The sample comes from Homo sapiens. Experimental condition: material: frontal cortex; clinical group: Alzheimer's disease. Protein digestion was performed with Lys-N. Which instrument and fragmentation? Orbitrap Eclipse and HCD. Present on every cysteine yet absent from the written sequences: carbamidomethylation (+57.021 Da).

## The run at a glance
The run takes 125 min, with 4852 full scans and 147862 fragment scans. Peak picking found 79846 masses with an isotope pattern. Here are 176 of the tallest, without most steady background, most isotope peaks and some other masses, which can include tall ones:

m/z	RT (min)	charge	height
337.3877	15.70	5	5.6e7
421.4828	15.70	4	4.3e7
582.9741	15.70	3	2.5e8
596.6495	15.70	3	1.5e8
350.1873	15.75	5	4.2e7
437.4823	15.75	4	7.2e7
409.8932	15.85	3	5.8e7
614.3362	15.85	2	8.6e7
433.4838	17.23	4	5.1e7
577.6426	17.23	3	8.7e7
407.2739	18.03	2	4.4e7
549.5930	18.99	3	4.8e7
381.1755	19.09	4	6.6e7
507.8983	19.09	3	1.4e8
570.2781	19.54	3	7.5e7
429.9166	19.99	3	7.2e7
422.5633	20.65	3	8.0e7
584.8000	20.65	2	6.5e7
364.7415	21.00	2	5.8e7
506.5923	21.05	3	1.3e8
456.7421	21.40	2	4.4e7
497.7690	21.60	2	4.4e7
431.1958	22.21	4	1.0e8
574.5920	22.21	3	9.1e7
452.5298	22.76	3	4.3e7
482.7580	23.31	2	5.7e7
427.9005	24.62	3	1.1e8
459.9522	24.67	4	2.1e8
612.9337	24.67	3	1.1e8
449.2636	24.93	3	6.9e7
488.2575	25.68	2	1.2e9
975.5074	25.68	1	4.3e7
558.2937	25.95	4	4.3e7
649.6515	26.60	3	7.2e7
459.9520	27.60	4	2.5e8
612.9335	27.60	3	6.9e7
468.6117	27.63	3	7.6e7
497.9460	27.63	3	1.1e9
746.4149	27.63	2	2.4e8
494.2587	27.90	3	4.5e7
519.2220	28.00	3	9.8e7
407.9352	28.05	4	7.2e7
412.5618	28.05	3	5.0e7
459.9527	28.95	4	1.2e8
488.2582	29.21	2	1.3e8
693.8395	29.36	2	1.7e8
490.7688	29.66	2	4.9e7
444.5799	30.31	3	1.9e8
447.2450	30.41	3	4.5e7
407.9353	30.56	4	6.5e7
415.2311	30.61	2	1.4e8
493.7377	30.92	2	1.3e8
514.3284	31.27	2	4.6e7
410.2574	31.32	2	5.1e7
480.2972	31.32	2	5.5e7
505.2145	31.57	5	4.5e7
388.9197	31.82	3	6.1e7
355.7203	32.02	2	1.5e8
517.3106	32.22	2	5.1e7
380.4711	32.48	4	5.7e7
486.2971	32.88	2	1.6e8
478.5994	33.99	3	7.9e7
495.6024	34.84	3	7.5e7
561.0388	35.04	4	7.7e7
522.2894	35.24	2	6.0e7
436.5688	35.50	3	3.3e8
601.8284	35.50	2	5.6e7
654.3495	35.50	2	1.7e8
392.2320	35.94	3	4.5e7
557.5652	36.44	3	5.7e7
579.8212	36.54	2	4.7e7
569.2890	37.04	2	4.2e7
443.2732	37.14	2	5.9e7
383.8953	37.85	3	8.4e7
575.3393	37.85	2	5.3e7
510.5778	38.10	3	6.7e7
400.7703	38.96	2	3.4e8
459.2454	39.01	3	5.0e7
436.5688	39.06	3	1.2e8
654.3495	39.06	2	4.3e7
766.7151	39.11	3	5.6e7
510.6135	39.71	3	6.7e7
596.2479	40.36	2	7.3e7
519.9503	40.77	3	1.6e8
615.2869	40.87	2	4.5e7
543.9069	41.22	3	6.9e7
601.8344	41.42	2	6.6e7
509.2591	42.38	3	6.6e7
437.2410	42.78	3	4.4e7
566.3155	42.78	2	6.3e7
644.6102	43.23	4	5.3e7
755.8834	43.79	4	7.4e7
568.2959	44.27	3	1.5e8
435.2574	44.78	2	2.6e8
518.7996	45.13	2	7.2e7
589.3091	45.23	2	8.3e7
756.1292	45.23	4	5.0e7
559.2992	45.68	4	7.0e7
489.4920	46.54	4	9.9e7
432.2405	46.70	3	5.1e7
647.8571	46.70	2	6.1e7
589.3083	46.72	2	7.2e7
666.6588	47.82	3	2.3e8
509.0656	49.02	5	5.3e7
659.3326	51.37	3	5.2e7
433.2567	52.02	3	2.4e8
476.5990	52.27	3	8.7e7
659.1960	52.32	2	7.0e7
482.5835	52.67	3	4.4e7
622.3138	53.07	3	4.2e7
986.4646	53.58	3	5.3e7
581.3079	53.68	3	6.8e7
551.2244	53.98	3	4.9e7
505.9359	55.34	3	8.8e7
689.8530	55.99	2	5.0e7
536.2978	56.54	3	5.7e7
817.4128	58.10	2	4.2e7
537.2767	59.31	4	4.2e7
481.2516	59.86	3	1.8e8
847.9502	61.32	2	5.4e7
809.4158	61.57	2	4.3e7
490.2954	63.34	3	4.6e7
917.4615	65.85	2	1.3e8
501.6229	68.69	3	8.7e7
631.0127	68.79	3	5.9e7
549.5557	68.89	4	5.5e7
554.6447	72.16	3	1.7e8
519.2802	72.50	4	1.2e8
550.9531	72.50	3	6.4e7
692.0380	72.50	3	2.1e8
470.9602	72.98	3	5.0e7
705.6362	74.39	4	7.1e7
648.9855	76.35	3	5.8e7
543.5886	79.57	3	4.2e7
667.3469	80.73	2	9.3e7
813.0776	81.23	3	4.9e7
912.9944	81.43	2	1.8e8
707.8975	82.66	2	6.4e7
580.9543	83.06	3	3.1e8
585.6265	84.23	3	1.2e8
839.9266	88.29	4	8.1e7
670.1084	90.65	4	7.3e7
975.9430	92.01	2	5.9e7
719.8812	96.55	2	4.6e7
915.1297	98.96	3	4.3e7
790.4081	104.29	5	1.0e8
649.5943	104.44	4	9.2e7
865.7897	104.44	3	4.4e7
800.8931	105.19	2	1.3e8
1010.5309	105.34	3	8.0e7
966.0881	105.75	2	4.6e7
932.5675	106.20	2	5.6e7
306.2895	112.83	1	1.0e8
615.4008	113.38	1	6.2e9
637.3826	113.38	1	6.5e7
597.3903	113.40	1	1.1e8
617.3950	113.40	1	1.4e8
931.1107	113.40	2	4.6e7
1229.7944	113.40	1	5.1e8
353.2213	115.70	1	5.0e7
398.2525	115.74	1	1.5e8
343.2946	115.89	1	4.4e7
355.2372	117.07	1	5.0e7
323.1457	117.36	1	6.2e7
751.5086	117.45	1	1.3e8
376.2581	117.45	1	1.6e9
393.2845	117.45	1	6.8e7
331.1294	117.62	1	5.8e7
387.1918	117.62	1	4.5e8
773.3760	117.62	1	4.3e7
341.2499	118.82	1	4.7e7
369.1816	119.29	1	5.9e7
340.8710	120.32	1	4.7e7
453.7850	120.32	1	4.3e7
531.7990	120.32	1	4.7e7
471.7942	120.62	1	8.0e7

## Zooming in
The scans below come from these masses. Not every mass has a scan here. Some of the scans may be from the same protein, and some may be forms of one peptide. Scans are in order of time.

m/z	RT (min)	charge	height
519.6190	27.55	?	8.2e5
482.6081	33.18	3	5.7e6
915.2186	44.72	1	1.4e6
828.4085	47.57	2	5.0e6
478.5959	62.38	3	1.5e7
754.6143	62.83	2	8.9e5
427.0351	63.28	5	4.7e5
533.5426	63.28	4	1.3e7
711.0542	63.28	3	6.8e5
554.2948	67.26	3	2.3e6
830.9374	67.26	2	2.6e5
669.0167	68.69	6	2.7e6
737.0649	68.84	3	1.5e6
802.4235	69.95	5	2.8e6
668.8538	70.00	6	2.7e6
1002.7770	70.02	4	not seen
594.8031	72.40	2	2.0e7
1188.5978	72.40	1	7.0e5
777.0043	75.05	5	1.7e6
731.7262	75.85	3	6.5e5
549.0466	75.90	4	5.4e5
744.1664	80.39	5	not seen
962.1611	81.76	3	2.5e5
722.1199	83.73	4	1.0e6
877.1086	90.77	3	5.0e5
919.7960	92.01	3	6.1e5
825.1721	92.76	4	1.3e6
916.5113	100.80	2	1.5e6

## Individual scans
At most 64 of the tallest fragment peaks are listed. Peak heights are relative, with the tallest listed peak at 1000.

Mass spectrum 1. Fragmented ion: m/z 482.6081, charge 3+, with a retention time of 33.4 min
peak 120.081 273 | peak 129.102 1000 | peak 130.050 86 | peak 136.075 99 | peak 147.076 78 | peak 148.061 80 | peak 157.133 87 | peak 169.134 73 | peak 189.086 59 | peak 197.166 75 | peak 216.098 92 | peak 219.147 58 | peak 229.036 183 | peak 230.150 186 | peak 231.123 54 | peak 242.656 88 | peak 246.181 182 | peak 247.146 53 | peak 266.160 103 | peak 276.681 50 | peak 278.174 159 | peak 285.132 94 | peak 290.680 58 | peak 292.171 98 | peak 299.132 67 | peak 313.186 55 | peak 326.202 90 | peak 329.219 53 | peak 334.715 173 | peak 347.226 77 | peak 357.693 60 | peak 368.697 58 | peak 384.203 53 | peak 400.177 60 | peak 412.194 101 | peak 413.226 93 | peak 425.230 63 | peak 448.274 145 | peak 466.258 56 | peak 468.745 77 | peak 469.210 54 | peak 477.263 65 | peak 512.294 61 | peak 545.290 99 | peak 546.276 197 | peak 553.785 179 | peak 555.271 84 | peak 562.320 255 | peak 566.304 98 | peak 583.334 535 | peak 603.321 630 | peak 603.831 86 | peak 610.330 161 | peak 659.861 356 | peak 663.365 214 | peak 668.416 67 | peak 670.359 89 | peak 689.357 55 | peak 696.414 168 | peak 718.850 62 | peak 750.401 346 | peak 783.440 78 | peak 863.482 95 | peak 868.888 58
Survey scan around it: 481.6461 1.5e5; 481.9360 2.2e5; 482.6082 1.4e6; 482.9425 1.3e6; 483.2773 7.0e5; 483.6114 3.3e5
Assignment: KHFVALSTNTTKV
Confidence: 0.99
Also possible: nothing close
From: Glucose-6-phosphate isomerase (GPI, P06744)
Assigned peaks: 120.081 immonium F, 246.181 y2, 266.160 b2, 292.171 b5++, 329.219 y3-H2O, 347.226 y3, 384.203 int HFV, 413.226 b3, 448.274 y4, 512.294 b4, 545.290 y5-NH3, 562.320 y5, 566.304 b5-NH3, 583.334 b5, 663.365 y6, 696.414 b6, 750.401 y7, 783.440 b7, 863.482 y8

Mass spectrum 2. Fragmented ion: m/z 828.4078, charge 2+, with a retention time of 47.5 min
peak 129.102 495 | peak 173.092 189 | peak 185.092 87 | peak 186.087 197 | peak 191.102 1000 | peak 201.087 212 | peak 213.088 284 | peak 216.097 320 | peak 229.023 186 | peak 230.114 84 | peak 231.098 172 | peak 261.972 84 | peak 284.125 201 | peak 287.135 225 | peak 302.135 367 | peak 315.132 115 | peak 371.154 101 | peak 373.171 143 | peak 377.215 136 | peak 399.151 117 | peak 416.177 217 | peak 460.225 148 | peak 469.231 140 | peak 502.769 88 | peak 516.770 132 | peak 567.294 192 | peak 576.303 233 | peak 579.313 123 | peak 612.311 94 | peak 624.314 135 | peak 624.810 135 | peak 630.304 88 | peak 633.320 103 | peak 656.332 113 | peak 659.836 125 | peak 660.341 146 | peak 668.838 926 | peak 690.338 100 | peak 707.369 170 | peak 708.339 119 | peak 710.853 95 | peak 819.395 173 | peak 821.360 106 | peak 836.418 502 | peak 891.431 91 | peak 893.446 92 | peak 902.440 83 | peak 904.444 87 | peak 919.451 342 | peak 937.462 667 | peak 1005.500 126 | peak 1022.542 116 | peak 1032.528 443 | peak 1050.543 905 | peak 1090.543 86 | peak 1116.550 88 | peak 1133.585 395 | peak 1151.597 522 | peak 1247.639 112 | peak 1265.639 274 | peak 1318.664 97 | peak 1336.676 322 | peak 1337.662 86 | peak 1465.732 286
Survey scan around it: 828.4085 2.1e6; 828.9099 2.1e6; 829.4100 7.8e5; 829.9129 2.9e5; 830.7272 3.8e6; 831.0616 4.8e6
Assignment: KTFTTQETITNAETA
Confidence: 0.99
Also possible: nothing close
From: Glucose-6-phosphate isomerase (GPI, P06744)
Assigned peaks: 173.092 y2-H2O, 186.087 int NA, 191.102 y2, 201.087 int AE, 213.088 int ET-H2O, 216.097 int TN, 230.114 int TQ, 231.098 int ET, 287.135 int TNA, 302.135 y3-H2O, 315.132 int NAE, 373.171 y4-H2O, 377.215 b3, 416.177 int TNAE, 460.225 b8-H2O++, 469.231 b8++, 516.770 b9-H2O++, 567.294 b10-H2O++, 576.303 b10++, 579.313 b5, 624.314 b11-H2O++, 624.810 b11-NH3++, 633.320 b11++, 659.836 b12-H2O++, 660.341 b12-H2O++ isotope, 668.838 b12++, 690.338 b6-NH3, 707.369 b6, 819.395 p-H2O++, 836.418 b7, 919.451 b8-H2O, 937.462 b8, 1032.528 b9-H2O, 1050.543 b9, 1133.585 b10-H2O, 1151.597 b10, 1247.639 b11-H2O, 1265.639 b11, 1318.664 b12-H2O, 1336.676 b12, 1465.732 b13

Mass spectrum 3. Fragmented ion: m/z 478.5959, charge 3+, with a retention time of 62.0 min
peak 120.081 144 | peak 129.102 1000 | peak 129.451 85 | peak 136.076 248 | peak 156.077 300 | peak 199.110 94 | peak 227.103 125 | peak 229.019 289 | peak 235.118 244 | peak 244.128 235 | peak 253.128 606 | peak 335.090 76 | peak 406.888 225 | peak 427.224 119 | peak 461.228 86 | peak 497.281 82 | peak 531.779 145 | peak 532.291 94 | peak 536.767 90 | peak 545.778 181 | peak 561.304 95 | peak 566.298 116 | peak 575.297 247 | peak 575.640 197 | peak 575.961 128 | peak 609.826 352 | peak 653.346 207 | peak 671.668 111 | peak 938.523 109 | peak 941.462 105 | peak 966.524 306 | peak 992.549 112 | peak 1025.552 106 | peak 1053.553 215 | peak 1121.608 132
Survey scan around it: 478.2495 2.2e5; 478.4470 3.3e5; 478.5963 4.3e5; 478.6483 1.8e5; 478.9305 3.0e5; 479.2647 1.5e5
Assignment: KSPEDLERLLPH
Confidence: 0.99
Also possible: nothing close
From: Glucose-6-phosphate isomerase (GPI, P06744)
Assigned peaks: 156.077 y1, 199.110 b2-NH3, 235.118 y2-H2O, 253.128 y2, 406.888 y10+++, 561.304 y9++, 609.826 y10++, 653.346 y11++, 992.549 y8, 1121.608 y9

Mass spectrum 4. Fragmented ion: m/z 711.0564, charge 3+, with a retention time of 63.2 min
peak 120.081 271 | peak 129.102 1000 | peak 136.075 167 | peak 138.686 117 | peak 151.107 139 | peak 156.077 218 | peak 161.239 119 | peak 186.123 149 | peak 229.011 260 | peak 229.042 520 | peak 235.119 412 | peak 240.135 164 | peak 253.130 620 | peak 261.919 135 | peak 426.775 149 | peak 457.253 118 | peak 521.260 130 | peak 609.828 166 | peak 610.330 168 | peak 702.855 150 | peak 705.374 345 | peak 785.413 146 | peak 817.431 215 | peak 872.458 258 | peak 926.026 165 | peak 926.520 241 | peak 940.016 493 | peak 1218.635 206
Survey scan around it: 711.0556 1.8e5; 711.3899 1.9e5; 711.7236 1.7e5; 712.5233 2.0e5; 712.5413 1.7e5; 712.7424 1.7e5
Relative to scan 3, the neutral mass is about 697.38 Da heavier. Shared peaks include that scan's y1, y2 and y10++.
Assignment: KELQAAGKSPEDLERLLPH
Confidence: 0.60
Also possible: nothing close
From: Glucose-6-phosphate isomerase (GPI, P06744), if the peptide is right
Assigned peaks: 156.077 y1, 235.119 y2-H2O, 240.135 b2-H2O, 253.130 y2, 457.253 b9++, 609.828 y10++, 610.330 y10++ isotope, 705.374 p-NH3+++, 872.458 y16-NH3++, 940.016 b17++, 1218.635 y10

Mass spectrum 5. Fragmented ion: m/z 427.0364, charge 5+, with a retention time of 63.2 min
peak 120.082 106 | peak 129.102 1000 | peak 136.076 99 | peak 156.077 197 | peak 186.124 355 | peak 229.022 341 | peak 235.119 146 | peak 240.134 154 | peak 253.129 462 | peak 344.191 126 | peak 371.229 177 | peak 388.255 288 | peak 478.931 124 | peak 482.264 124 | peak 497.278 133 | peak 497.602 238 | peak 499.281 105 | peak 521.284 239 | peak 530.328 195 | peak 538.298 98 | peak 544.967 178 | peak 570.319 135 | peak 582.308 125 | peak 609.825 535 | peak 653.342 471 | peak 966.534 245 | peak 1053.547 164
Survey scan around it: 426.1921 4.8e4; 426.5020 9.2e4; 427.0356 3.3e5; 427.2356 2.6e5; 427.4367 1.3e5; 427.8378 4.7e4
Against scan 3, the neutral mass is about 697.38 Da heavier. Shared peaks include that scan's y1, y2, y10++ and y11++.
Assignment: KELQAAGKSPEDLERLLPH
Confidence: 0.90
Also possible: nothing close
From: Glucose-6-phosphate isomerase (GPI, P06744)
Assigned peaks: 156.077 y1, 186.124 int GK, 235.119 y2-H2O, 240.134 b2-H2O, 253.129 y2, 344.191 int AGKS, 371.229 b3, 482.264 b4-NH3, 497.278 b10-NH3++, 497.602 y13+++, 499.281 b4, 521.284 y14+++, 544.967 y15+++, 570.319 b5, 609.825 y10++, 653.342 y11++

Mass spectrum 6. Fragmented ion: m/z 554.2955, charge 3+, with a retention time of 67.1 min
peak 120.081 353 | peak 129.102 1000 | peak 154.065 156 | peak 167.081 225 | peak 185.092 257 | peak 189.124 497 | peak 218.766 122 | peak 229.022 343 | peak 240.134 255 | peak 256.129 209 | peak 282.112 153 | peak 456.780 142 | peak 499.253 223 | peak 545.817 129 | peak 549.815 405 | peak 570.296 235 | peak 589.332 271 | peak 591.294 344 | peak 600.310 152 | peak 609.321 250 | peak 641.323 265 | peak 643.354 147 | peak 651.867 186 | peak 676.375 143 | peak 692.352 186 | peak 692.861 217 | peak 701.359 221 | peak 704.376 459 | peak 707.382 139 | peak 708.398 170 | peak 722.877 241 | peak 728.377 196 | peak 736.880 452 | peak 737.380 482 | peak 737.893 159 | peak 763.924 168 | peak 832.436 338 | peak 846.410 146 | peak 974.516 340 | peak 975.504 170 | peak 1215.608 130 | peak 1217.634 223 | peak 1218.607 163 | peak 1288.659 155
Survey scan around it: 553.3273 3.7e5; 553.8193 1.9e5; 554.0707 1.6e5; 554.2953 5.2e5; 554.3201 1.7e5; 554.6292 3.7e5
Assignment: KEWFLQAAKDPSAVA
Confidence: 0.98
Also possible: nothing close
From: Glucose-6-phosphate isomerase (GPI, P06744)
Assigned peaks: 120.081 immonium F, 189.124 y2, 240.134 b2-H2O, 256.129 int PSA, 591.294 b4, 600.310 b10-H2O++, 609.321 b10++, 692.352 b12-H2O++, 701.359 b12++, 704.376 b5, 736.880 b13++, 737.380 b13++ isotope, 832.436 b6, 974.516 b8, 1217.634 b10

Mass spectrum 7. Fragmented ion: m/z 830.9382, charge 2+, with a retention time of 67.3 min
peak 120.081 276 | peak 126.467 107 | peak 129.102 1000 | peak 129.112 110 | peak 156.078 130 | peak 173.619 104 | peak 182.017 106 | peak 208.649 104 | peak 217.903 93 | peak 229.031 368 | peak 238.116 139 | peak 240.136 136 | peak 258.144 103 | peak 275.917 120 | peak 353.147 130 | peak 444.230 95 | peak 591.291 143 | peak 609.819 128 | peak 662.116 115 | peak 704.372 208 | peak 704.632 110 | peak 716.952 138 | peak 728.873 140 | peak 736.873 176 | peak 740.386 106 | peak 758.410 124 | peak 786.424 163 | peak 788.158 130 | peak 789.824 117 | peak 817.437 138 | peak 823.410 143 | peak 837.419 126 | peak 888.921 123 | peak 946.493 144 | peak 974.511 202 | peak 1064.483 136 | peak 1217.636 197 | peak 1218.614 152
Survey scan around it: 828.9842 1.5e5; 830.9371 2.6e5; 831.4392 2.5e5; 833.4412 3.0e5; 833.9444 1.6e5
Same neutral mass as scan 6, in a different charge state and at about the same time. The peaks in common include scan 6's b4, b5, b8, b10 and b13++.
Assignment: KEWFLQAAKDPSAVA
Confidence: 0.99
Also possible: nothing close
From: Glucose-6-phosphate isomerase (GPI, P06744)
Assigned peaks: 120.081 immonium F, 240.136 b2-H2O, 258.144 b2, 444.230 b3, 591.291 b4, 704.372 b5, 736.873 b13++, 740.386 y8-H2O, 758.410 y8, 786.424 b14++, 974.511 b8, 1217.636 b10

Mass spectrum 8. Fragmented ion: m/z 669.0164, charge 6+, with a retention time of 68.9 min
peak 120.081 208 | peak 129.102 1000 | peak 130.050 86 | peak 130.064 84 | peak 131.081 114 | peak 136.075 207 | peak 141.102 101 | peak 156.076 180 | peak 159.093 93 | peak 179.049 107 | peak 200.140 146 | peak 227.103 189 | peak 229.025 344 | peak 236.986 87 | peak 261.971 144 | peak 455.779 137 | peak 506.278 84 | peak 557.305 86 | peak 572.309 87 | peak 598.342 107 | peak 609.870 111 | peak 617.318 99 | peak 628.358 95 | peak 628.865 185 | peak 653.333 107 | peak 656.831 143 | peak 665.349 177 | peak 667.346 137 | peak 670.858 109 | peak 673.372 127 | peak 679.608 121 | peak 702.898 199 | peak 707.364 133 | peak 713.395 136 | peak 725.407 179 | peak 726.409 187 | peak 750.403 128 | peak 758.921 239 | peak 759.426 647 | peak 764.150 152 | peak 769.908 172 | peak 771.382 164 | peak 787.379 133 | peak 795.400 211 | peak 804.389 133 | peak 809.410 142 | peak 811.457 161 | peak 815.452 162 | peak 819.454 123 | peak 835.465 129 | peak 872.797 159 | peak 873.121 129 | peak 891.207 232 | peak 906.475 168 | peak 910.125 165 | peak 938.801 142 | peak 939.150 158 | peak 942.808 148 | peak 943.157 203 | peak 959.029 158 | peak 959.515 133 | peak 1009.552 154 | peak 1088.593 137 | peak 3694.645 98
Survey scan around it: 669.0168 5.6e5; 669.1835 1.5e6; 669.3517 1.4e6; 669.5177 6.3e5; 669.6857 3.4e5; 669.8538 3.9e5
Assignment: KKIEPELDGSAQVTSHDASTN(+0.98)GLINFIKQQREARVQ
Confidence: 0.50
Also possible: nothing close
From: Glucose-6-phosphate isomerase (GPI, P06744), if the peptide is right
Assigned peaks: 120.081 immonium F, 129.102 b2++, 130.050 y1-NH3, 506.278 y12+++, 628.358 y10++, 725.407 b6, 750.403 y12-NH3++, 758.921 y12++, 809.410 y21+++, 815.452 y13++

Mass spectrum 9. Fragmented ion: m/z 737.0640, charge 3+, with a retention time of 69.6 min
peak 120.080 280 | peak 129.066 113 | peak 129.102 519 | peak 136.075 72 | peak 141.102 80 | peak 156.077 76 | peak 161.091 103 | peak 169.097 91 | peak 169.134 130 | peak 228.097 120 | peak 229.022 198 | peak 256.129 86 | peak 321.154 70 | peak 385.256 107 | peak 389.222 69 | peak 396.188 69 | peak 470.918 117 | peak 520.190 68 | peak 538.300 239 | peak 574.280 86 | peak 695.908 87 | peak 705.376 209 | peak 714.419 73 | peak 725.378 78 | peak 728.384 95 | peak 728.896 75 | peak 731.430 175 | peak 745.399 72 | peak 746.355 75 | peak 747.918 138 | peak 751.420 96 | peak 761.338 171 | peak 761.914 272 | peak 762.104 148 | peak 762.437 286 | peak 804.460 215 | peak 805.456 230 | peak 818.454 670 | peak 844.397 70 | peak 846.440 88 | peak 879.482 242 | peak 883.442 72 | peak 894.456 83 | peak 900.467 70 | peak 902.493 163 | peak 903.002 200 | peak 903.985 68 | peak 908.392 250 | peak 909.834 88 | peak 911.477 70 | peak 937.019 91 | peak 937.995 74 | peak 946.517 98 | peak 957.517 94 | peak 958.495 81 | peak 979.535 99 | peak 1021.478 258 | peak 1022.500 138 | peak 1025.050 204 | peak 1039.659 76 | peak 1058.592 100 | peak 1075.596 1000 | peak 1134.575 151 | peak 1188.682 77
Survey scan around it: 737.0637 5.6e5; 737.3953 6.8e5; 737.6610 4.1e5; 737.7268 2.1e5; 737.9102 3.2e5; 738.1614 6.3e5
Assignment: KM(+15.99)IPCDFLIPVQTQHPIR
Confidence: 0.90
Also possible: nothing close
From: Glucose-6-phosphate isomerase (GPI, P06744)
Assigned peaks: 120.080 immonium F, 385.256 y3, 389.222 b3, 520.190 int PCDF, 538.300 y9++, 746.355 int PCDFLI, 751.420 y6, 761.338 b6, 844.397 b7-CH4SO, 879.482 y7, 908.392 b7, 958.495 y16-H2O++, 1021.478 b8, 1058.592 y9-NH3, 1075.596 y9, 1134.575 b9, 1188.682 y10

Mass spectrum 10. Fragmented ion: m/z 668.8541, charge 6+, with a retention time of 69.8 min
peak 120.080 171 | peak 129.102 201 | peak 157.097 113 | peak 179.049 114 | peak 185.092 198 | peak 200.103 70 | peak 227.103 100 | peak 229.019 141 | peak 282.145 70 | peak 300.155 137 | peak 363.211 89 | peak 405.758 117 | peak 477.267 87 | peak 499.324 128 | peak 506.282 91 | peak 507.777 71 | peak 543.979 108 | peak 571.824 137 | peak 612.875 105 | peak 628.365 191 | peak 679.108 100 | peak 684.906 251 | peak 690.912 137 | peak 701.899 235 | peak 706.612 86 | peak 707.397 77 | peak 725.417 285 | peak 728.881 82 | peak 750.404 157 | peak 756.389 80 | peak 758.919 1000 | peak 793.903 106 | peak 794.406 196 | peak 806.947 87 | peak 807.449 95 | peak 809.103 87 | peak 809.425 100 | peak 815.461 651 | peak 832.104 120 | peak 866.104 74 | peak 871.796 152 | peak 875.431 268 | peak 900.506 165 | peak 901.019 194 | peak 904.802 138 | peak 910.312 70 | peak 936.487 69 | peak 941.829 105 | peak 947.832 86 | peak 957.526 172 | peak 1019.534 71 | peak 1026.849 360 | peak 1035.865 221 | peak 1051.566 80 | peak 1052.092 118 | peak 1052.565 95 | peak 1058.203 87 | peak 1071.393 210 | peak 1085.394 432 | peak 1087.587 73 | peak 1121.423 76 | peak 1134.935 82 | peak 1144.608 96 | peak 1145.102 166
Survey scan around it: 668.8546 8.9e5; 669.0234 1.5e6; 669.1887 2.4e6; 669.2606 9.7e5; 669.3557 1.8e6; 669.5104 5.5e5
Assignment: KKIEPELDGSAQVTSHDASTNGLINFIKQQREARVQ
Confidence: 0.90
Also possible: nothing close
From: Glucose-6-phosphate isomerase (GPI, P06744)
Assigned peaks: 120.080 immonium F, 129.102 b2++, 200.103 int AQ, 227.103 int EP, 363.211 b6++, 477.267 b8++, 499.324 b4, 506.282 y12+++, 507.777 y8++, 543.979 y13+++, 571.824 y9++, 628.365 y10++, 701.899 y11++, 707.397 b6-H2O, 725.417 b6, 750.404 y12-NH3++, 758.919 y12++, 806.947 y13-NH3++, 807.449 y13-NH3++ isotope, 809.103 y21+++, 815.461 y13++, 871.796 y23+++, 900.506 y15++, 904.802 y24+++, 936.487 b8-NH3, 957.526 y16++, 1051.566 y18++, 1144.608 y20++, 1145.102 y20++ isotope

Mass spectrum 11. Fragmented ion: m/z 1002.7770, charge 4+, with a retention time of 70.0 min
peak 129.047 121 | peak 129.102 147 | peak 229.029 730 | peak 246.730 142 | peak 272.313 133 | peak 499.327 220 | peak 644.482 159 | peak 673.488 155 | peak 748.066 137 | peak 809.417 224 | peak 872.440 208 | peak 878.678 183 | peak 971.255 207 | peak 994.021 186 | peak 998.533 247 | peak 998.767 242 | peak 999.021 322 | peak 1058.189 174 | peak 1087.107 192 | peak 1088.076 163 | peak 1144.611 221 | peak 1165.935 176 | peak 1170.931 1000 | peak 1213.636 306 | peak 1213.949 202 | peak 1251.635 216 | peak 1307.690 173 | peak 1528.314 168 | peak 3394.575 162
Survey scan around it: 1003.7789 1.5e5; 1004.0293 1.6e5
Same neutral mass as scan 10, at another charge and at about the same time. Shared peaks include that scan's b2++, b4 and y20++.
Assignment: KKIEPELDGSAQVTSHDASTNGLINFIKQQREARVQ
Confidence: 0.60
Also possible: nothing close
From: Glucose-6-phosphate isomerase (GPI, P06744), if the peptide is right
Assigned peaks: 129.102 b2++, 499.327 b4, 998.533 p-NH3++++, 1087.107 y19++, 1144.611 y20++, 1213.636 y33+++, 1528.314 y28++

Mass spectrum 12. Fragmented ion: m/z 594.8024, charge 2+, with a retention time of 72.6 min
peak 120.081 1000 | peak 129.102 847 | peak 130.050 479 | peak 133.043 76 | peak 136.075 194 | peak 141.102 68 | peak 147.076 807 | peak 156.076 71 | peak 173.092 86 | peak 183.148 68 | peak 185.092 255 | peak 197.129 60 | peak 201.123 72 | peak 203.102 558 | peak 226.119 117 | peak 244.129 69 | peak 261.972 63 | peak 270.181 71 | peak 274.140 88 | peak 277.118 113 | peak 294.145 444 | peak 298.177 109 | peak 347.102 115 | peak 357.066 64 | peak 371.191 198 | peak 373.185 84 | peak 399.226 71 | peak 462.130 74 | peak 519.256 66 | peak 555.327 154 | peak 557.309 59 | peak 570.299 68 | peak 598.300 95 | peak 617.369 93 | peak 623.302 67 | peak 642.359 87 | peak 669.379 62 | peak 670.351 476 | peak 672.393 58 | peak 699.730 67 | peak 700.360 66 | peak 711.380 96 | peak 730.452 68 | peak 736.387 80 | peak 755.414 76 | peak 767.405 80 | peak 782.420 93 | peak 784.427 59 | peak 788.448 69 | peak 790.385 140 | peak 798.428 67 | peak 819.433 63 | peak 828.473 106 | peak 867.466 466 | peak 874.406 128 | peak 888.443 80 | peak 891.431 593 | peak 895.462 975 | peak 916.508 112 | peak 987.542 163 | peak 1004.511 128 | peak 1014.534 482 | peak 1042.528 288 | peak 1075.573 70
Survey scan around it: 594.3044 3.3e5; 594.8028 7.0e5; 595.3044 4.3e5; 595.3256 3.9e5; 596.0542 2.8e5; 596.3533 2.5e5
Assignment: (+42.01)-AALTRDPQFQ
Confidence: 0.99
Also possible: nothing close
From: Glucose-6-phosphate isomerase (GPI, P06744)
Assigned peaks: 120.081 immonium F, 130.050 y1-NH3, 147.076 y1, 185.092 b2, 226.119 int PQ, 270.181 a3, 277.118 y2-NH3, 294.145 y2, 298.177 b3, 373.185 int TRD, 399.226 b4, 519.256 y4, 555.327 b5, 642.359 a6, 670.351 b6, 767.405 b7, 790.385 y6, 867.466 a8, 874.406 y7-NH3, 891.431 y7, 895.462 b8, 1004.511 y8, 1014.534 a9, 1042.528 b9

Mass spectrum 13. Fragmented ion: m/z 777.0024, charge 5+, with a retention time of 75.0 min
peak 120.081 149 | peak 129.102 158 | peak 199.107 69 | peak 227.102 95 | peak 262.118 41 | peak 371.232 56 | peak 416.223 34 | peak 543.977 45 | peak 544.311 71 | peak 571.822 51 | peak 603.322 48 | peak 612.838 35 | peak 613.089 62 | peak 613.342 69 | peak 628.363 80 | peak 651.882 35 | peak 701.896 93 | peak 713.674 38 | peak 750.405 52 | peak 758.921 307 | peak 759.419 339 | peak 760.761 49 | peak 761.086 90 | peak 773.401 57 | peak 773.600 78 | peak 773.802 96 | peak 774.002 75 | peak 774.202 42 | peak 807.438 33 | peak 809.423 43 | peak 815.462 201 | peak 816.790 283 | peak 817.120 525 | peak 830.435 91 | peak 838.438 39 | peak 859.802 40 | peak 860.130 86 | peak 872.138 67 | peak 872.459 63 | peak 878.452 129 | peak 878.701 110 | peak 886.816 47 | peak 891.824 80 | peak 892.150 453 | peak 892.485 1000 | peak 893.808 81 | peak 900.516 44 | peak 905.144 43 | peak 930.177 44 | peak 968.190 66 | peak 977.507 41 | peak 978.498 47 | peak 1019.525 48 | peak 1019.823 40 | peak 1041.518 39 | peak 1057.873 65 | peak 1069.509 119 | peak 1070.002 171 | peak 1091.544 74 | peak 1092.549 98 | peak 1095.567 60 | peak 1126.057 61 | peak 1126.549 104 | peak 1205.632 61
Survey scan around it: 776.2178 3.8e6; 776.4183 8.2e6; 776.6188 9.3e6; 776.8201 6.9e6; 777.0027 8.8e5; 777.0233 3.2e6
Assignment: KIEPELDGSAQVTSHDASTN(+0.98)GLINFIKQQREARVQ
Confidence: 0.35
Also possible: KIEPELDGSAQVTSHDASTNGLINFIKQQREARVQ picked at isotope +1 (prob. 0.15)
A deamidated peptide is hard to tell from a heavier isotope of the unmodified one.
From: Glucose-6-phosphate isomerase (GPI, P06744), if the peptide is right
Assigned peaks for the leading candidate: 120.081 immonium F, 371.232 b3, 543.977 y13+++, 544.311 y13+++ isotope, 571.822 y9++, 628.363 y10++, 701.896 y11++, 713.674 b21+++, 750.405 y12-NH3++, 758.921 y12++, 759.419 y12++ isotope, 773.401 p-H2O^5, 773.600 p-NH3^5, 773.802 p-NH3^5 isotope, 774.002 p-NH3^5 2nd isotope, 774.202 p-NH3^5 3rd isotope, 807.438 b7-H2O, 809.423 y21+++, 815.462 y13++, 838.438 y22+++, 900.516 y15++, 905.144 y24+++, 1019.525 y28+++, 1057.873 y29+++, 1070.002 b21++, 1095.567 y30+++, 1126.549 b22++

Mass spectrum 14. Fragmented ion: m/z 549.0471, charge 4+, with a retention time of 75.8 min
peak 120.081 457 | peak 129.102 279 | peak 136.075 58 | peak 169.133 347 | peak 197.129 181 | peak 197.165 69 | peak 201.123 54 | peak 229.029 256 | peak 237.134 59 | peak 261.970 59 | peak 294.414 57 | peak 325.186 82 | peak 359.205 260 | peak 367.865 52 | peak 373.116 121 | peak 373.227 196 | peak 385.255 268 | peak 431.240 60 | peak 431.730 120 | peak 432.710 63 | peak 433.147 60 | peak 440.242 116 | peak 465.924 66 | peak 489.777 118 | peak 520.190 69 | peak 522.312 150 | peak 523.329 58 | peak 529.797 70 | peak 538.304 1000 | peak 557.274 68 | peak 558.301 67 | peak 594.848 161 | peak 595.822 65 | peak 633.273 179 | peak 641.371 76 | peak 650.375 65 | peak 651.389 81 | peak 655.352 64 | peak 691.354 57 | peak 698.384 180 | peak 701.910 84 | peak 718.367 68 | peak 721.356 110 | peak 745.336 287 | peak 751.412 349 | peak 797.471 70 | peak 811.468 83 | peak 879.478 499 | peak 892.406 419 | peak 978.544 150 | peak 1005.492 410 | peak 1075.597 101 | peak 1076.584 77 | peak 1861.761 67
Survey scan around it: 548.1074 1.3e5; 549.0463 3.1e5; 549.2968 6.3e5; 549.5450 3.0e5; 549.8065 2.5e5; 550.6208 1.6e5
Compared with scan 9, the neutral mass is about 16.01 Da lighter. Recurring here: scan 9's y3, y6, y7, y9 and y9++. Moved by the same mass: that scan's b6 to 745.336.
Assignment: KMIPCDFLIPVQTQHPIR
Confidence: 0.99
Also possible: nothing close
From: Glucose-6-phosphate isomerase (GPI, P06744)
Assigned peaks: 120.081 immonium F, 169.133 int PV-CO, 197.129 int PV, 325.186 int PVQ, 359.205 y9+++, 373.116 int PCD, 373.227 b3, 385.255 y3, 431.240 y7-H2O++, 431.730 y7-NH3++, 440.242 y7++, 489.777 y8++, 522.312 y4, 529.797 y9-NH3++, 538.304 y9++, 594.848 y10++, 633.273 int PCDFL, 650.375 y5, 651.389 y11++, 691.354 int PVQTQH, 745.336 b6, 751.412 y6, 879.478 y7, 892.406 b7, 978.544 y8, 1005.492 b8, 1075.597 y9

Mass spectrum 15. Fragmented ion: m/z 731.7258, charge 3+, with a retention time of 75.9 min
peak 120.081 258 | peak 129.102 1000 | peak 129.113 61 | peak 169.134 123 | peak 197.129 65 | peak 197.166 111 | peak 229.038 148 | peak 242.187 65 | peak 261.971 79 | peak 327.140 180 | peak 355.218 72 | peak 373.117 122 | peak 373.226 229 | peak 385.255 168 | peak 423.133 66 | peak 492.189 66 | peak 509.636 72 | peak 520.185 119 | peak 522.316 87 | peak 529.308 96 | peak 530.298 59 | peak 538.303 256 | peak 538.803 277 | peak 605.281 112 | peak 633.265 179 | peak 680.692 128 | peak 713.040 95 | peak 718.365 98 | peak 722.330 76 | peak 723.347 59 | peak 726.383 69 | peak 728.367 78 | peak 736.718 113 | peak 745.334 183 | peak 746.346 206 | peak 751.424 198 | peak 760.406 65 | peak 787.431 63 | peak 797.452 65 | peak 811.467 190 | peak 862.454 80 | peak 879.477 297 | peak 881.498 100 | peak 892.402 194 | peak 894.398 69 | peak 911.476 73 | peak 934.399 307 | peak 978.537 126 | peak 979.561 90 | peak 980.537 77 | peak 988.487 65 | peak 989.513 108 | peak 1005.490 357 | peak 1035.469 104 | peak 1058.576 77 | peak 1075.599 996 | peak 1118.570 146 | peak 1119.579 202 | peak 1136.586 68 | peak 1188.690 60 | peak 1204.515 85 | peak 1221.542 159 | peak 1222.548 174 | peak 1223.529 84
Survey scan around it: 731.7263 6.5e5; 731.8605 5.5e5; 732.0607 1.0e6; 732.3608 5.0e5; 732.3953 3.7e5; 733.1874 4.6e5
The same neutral mass as scan 14, in a different charge state and at about the same time. Shared peaks include that scan's b8, y3, y4, y6, y7, y8, y9 and y9++.
Assignment: KMIPCDFLIPVQTQHPIR
Confidence: 0.99
Also possible: nothing close
From: Glucose-6-phosphate isomerase (GPI, P06744)
Assigned peaks: 120.081 immonium F, 129.113 immonium R, 355.218 b3-H2O, 373.117 int PCD, 373.226 b3, 385.255 y3, 423.133 int CDF, 520.185 int PCDF, 522.316 y4, 538.303 y9++, 538.803 y9++ isotope, 633.265 int PCDFL, 745.334 b6, 751.424 y6, 862.454 y14++, 879.477 y7, 892.402 b7, 978.537 y8, 1005.490 b8, 1058.576 y9-NH3, 1075.599 y9, 1118.570 b9, 1119.579 b9 isotope, 1188.690 y10

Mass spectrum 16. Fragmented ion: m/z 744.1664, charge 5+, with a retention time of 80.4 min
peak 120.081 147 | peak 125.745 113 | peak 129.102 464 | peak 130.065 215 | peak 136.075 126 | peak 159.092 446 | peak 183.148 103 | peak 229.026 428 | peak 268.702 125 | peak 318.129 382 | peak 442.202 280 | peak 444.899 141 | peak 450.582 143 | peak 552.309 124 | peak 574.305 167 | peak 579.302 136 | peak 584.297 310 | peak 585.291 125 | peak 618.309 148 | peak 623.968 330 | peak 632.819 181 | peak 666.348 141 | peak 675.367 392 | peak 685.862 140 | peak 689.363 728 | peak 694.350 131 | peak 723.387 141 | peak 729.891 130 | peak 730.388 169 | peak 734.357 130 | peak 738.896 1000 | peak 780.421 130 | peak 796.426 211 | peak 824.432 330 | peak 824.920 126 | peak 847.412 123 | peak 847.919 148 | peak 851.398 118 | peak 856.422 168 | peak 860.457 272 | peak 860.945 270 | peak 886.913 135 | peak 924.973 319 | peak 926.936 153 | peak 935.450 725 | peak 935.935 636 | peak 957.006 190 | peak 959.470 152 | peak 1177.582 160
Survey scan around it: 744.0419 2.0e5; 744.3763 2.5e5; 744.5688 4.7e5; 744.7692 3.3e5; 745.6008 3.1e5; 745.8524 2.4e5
Assignment: KSGTRVDHQTGPIVWGEPGTNGQHAFYQLIHQGT
Confidence: 0.90
Also possible: nothing close
From: Glucose-6-phosphate isomerase (GPI, P06744)
Assigned peaks: 120.081 immonium F, 136.075 immonium Y, 159.092 immonium W, 442.202 y4, 584.297 b11++, 632.819 b12++, 689.363 b13++, 729.891 b14-H2O++, 730.388 b14-NH3++, 738.896 b14++, 796.426 y7, 847.412 b24+++, 860.457 b16++, 924.973 b17++, 1177.582 y10

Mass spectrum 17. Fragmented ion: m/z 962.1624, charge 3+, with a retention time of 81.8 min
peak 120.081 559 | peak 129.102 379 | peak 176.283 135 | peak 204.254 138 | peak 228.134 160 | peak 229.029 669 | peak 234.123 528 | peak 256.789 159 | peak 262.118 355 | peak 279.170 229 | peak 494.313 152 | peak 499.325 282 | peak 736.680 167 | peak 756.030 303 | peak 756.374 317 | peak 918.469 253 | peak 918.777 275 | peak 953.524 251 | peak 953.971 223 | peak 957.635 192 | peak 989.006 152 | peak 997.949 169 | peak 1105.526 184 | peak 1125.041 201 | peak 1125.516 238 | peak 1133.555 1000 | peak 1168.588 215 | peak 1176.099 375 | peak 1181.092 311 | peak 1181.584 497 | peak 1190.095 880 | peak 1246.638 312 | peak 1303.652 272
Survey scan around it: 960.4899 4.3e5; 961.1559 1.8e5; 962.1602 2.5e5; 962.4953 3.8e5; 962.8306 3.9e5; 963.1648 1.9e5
Assignment: KKIEPELDGSAQVTSHDASTNGLINFI
Confidence: 0.90
Also possible: nothing close
From: Glucose-6-phosphate isomerase (GPI, P06744)
Assigned peaks: 120.081 immonium F, 129.102 b2++, 228.134 int QV, 234.123 int NF-CO, 262.118 int NF, 279.170 y2, 499.325 b4, 918.469 b17++, 953.524 b8, 953.971 b18++, 1125.041 b22-NH3++, 1133.555 b22++, 1181.092 b23-H2O++, 1181.584 b23-NH3++, 1190.095 b23++, 1246.638 b24++, 1303.652 b25++

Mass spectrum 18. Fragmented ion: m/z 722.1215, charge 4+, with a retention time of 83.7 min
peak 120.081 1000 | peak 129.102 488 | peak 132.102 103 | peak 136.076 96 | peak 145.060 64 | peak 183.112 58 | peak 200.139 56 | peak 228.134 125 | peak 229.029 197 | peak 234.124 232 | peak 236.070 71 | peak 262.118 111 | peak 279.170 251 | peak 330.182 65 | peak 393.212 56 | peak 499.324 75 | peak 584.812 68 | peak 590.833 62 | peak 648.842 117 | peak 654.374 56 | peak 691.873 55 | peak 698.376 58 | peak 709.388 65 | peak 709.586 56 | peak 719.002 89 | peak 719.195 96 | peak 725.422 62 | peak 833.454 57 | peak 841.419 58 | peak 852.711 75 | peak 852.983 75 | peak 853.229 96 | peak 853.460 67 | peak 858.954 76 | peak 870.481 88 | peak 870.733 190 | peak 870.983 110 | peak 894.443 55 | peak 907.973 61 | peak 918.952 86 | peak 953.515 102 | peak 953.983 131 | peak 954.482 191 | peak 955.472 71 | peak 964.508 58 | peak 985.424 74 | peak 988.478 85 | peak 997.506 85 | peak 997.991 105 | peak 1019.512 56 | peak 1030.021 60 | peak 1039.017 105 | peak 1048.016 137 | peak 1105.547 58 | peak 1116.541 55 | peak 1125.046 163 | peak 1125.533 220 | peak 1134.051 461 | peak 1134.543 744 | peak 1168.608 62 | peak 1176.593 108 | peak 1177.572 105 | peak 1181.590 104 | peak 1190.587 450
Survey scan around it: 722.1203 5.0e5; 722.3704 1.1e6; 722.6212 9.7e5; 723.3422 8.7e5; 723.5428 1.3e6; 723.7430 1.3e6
Relative to scan 17, the neutral mass is about 0.99 Da heavier. Shared peaks include scan 17's b2++, b4, b18++ and y2. Moved by the same mass, divided by the ion's charge: that scan's b22++ to 1134.051, b23++ to 1190.587.
Assignment: KKIEPELDGSAQVTSHDASTN(+0.98)GLINFI
Confidence: 0.55
Also possible: KKIEPELDGSAQVTSHDASTNGLINFI picked at isotope +1 (prob. 0.35)
A deamidated peptide is hard to tell from a heavier isotope of the unmodified one.
From: Glucose-6-phosphate isomerase (GPI, P06744)
Assigned peaks for the leading candidate: 120.081 immonium F, 129.102 b2++, 132.102 y1, 145.060 int GS, 200.139 int QV-CO, 228.134 int QV, 234.124 int NF-CO, 262.118 int NF, 279.170 y2, 393.212 y3, 499.324 b4, 584.812 b11++, 648.842 b12++, 698.376 b13++, 725.422 b6, 953.983 b18++, 954.482 b18++ isotope, 988.478 b19-H2O++, 1039.017 b20-H2O++, 1048.016 b20++, 1125.046 b22-H2O++, 1125.533 b22-NH3++, 1134.051 b22++, 1134.543 b22++ isotope, 1168.608 b11, 1181.590 b23-H2O++, 1190.587 b23++

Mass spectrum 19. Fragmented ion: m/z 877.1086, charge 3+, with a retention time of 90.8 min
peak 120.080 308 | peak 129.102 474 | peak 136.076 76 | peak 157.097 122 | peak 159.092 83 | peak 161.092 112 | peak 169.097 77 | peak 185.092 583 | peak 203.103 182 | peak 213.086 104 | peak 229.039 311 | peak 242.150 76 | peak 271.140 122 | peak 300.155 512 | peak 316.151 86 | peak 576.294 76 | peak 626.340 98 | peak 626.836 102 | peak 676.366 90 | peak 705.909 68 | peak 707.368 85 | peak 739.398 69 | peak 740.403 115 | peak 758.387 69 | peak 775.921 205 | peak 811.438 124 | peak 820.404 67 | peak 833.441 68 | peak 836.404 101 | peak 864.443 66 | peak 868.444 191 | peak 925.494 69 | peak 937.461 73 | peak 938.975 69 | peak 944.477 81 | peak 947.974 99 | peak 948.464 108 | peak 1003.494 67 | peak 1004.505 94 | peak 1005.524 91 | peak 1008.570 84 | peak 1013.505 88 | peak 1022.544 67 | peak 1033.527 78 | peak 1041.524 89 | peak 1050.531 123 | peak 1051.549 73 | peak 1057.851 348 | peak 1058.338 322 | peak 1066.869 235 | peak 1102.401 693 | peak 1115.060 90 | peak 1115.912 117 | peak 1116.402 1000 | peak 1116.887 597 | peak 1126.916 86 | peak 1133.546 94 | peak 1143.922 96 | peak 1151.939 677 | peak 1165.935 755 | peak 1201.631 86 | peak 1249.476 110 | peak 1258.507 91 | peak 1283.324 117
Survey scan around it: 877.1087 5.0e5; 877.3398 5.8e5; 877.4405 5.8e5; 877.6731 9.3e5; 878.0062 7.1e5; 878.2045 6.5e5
Compared with scan 2, this peptide measures about 973.50 Da heavier. Shared peaks include scan 2's b6, b7, b8, b9 and b10++.
Assignment: KTFTTQETITNAETAKEWFLQAA
Confidence: 0.90
Also possible: nothing close
From: Glucose-6-phosphate isomerase (GPI, P06744)
Assigned peaks: 120.080 immonium F, 159.092 immonium W, 161.092 y2, 271.140 y3-H2O, 576.294 b10++, 707.368 b6, 836.404 b7, 937.461 b8, 938.975 b17-H2O++, 947.974 b17++, 1022.544 a9, 1033.527 b9-NH3, 1050.531 b9

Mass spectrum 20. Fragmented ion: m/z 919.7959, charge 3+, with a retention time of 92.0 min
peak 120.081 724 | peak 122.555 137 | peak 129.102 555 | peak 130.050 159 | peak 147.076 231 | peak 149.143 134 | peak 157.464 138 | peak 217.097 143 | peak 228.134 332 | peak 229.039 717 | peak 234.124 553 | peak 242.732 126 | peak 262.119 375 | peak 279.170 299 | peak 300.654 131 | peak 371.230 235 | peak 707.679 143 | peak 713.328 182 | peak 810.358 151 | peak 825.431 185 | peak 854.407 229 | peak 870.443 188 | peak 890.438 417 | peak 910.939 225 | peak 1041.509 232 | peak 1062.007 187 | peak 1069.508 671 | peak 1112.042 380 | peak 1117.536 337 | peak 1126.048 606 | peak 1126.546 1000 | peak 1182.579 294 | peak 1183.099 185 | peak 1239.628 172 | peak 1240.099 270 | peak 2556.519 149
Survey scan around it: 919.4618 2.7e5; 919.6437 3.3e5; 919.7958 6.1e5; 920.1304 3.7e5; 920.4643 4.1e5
Assignment: KIEPELDGSAQVTSHDASTNGLINFI picked at isotope +1
Confidence: 0.85
Also possible: nothing close
From: Glucose-6-phosphate isomerase (GPI, P06744)
Assigned peaks: 120.081 immonium F, 279.170 y2, 371.230 b3, 825.431 b7, 854.407 b16++, 1069.508 b21++, 1117.536 b22-NH3++, 1126.048 b22++, 1126.546 b22++ isotope, 1182.579 b23++, 1239.628 b24++

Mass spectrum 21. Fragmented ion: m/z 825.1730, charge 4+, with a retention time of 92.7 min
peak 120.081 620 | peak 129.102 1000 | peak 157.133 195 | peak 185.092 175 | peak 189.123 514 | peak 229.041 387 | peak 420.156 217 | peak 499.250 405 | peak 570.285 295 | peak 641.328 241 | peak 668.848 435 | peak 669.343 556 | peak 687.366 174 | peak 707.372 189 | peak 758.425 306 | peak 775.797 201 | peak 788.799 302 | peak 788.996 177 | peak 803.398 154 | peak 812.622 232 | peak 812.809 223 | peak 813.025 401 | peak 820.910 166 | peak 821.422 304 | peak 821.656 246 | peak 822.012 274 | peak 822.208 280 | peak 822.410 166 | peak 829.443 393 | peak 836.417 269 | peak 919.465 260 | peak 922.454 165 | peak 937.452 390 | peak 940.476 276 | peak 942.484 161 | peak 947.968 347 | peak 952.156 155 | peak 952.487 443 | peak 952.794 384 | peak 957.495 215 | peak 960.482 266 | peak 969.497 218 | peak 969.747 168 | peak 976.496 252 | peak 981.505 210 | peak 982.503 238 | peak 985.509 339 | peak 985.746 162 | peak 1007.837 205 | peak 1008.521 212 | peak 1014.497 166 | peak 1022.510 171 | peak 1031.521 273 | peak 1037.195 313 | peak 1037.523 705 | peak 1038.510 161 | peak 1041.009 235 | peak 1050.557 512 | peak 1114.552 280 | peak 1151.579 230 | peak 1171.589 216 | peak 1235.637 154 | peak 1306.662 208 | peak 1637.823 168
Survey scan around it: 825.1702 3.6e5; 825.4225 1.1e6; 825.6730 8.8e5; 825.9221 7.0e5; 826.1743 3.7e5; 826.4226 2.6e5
Relative to scan 19, this peptide measures about 668.36 Da heavier. The peaks in common include that scan's b6, b7, b8 and b17++. Shifted by that mass: that scan's y2 to 829.443 (y9 here).
Assignment: KTFTTQETITNAETAKEWFLQAAKDPSAVA
Confidence: 0.99
Also possible: nothing close
From: Glucose-6-phosphate isomerase (GPI, P06744)
Assigned peaks: 120.081 immonium F, 185.092 int PS, 189.123 y2, 668.848 b12++, 669.343 y7-H2O, 687.366 y7, 707.372 b6, 820.910 p-NH3++++, 821.422 y23+++, 822.410 y15-NH3++, 829.443 y9, 836.417 b7, 919.465 b8-H2O, 937.452 b8, 940.476 y10-NH3, 947.968 b17++, 952.156 b25+++, 952.487 b25+++ isotope, 957.495 y10, 981.505 y18++, 1008.521 y19-NH3++, 1037.195 b28+++, 1037.523 b28+++ isotope, 1041.009 b18++, 1050.557 b9, 1114.552 b19++, 1151.579 b10, 1637.823 b15

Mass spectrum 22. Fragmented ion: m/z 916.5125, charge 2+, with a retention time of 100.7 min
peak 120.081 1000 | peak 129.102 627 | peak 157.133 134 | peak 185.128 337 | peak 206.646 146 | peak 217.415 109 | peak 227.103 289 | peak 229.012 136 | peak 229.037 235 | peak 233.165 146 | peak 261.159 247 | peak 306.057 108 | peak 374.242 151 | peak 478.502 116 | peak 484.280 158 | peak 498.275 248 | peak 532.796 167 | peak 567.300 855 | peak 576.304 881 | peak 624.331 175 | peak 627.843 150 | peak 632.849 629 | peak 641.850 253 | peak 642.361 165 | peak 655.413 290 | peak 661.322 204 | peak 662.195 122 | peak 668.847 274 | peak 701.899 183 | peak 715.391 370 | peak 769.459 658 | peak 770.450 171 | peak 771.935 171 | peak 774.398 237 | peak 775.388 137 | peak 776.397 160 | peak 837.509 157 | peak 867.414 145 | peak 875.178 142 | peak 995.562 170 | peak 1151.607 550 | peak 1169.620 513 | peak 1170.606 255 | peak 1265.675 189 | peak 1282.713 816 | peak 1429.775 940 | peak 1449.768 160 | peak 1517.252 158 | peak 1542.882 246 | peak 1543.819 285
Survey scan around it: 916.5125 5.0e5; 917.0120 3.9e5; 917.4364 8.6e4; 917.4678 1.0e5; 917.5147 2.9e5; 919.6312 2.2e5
Assignment: KTLAQLNPESSLFIIAS
Confidence: 0.90
Also possible: nothing close
From: Glucose-6-phosphate isomerase (GPI, P06744)
Assigned peaks: 120.081 immonium F, 157.133 int LA-CO, 185.128 int LA, 227.103 int PE, 233.165 int LF-CO, 261.159 int LF, 498.275 b9++, 532.796 b10-H2O++, 576.304 b11-H2O++, 632.849 b12-H2O++, 641.850 b12++, 655.413 b6, 661.322 int PESSLF, 715.391 b13++, 769.459 b7, 771.935 b14++, 995.562 b9, 1151.607 b11-H2O, 1169.620 b11, 1265.675 b12-NH3, 1282.713 b12, 1429.775 b13, 1542.882 b14

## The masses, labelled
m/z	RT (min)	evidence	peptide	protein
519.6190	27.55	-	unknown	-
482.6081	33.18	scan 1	KHFVALSTNTTKV	GPI
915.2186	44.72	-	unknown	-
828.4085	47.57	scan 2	KTFTTQETITNAETA	GPI
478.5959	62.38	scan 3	KSPEDLERLLPH	GPI
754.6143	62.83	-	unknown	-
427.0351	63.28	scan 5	KELQAAGKSPEDLERLLPH	GPI
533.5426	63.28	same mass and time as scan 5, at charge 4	KELQAAGKSPEDLERLLPH	GPI
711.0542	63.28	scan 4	KELQAAGKSPEDLERLLPH (uncertain)	GPI, if the peptide is right
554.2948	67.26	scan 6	KEWFLQAAKDPSAVA	GPI
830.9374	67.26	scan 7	KEWFLQAAKDPSAVA	GPI
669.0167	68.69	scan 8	KKIEPELDGSAQVTSHDASTN(+0.98)GLINFIKQQREARVQ (uncertain)	GPI, if the peptide is right
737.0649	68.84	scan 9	KM(+15.99)IPCDFLIPVQTQHPIR	GPI
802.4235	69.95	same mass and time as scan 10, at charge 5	KKIEPELDGSAQVTSHDASTNGLINFIKQQREARVQ	GPI
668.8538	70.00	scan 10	KKIEPELDGSAQVTSHDASTNGLINFIKQQREARVQ	GPI
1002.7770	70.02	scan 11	KKIEPELDGSAQVTSHDASTNGLINFIKQQREARVQ (uncertain)	GPI, if the peptide is right
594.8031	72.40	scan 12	(+42.01)-AALTRDPQFQ	GPI
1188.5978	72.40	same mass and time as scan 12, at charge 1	(+42.01)-AALTRDPQFQ	GPI
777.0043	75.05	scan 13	KIEPELDGSAQVTSHDASTN(+0.98)GLINFIKQQREARVQ (only a guess)	GPI, if the peptide is right
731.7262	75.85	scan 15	KMIPCDFLIPVQTQHPIR	GPI
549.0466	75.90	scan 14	KMIPCDFLIPVQTQHPIR	GPI
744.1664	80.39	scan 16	KSGTRVDHQTGPIVWGEPGTNGQHAFYQLIHQGT	GPI
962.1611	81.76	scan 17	KKIEPELDGSAQVTSHDASTNGLINFI	GPI
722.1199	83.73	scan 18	KKIEPELDGSAQVTSHDASTN(+0.98)GLINFI (uncertain)	GPI
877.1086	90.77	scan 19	KTFTTQETITNAETAKEWFLQAA	GPI
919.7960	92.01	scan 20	KIEPELDGSAQVTSHDASTNGLINFI picked at isotope +1	GPI
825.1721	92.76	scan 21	KTFTTQETITNAETAKEWFLQAAKDPSAVA	GPI
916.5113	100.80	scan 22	KTLAQLNPESSLFIIAS	GPI

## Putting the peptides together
- Scans 1, 2, 3, 5, 6, 7, 9, 10, 12, 14, 15, 16, 17, 18, 19, 20, 21 and 22: 14 peptides of Glucose-6-phosphate isomerase (GPI, P06744). These scans cover residues 2-11, 194-253, 366-417, 447-465 and 523-558 of its 558 residues. Scans 4, 8, 11 and 13 may belong here too.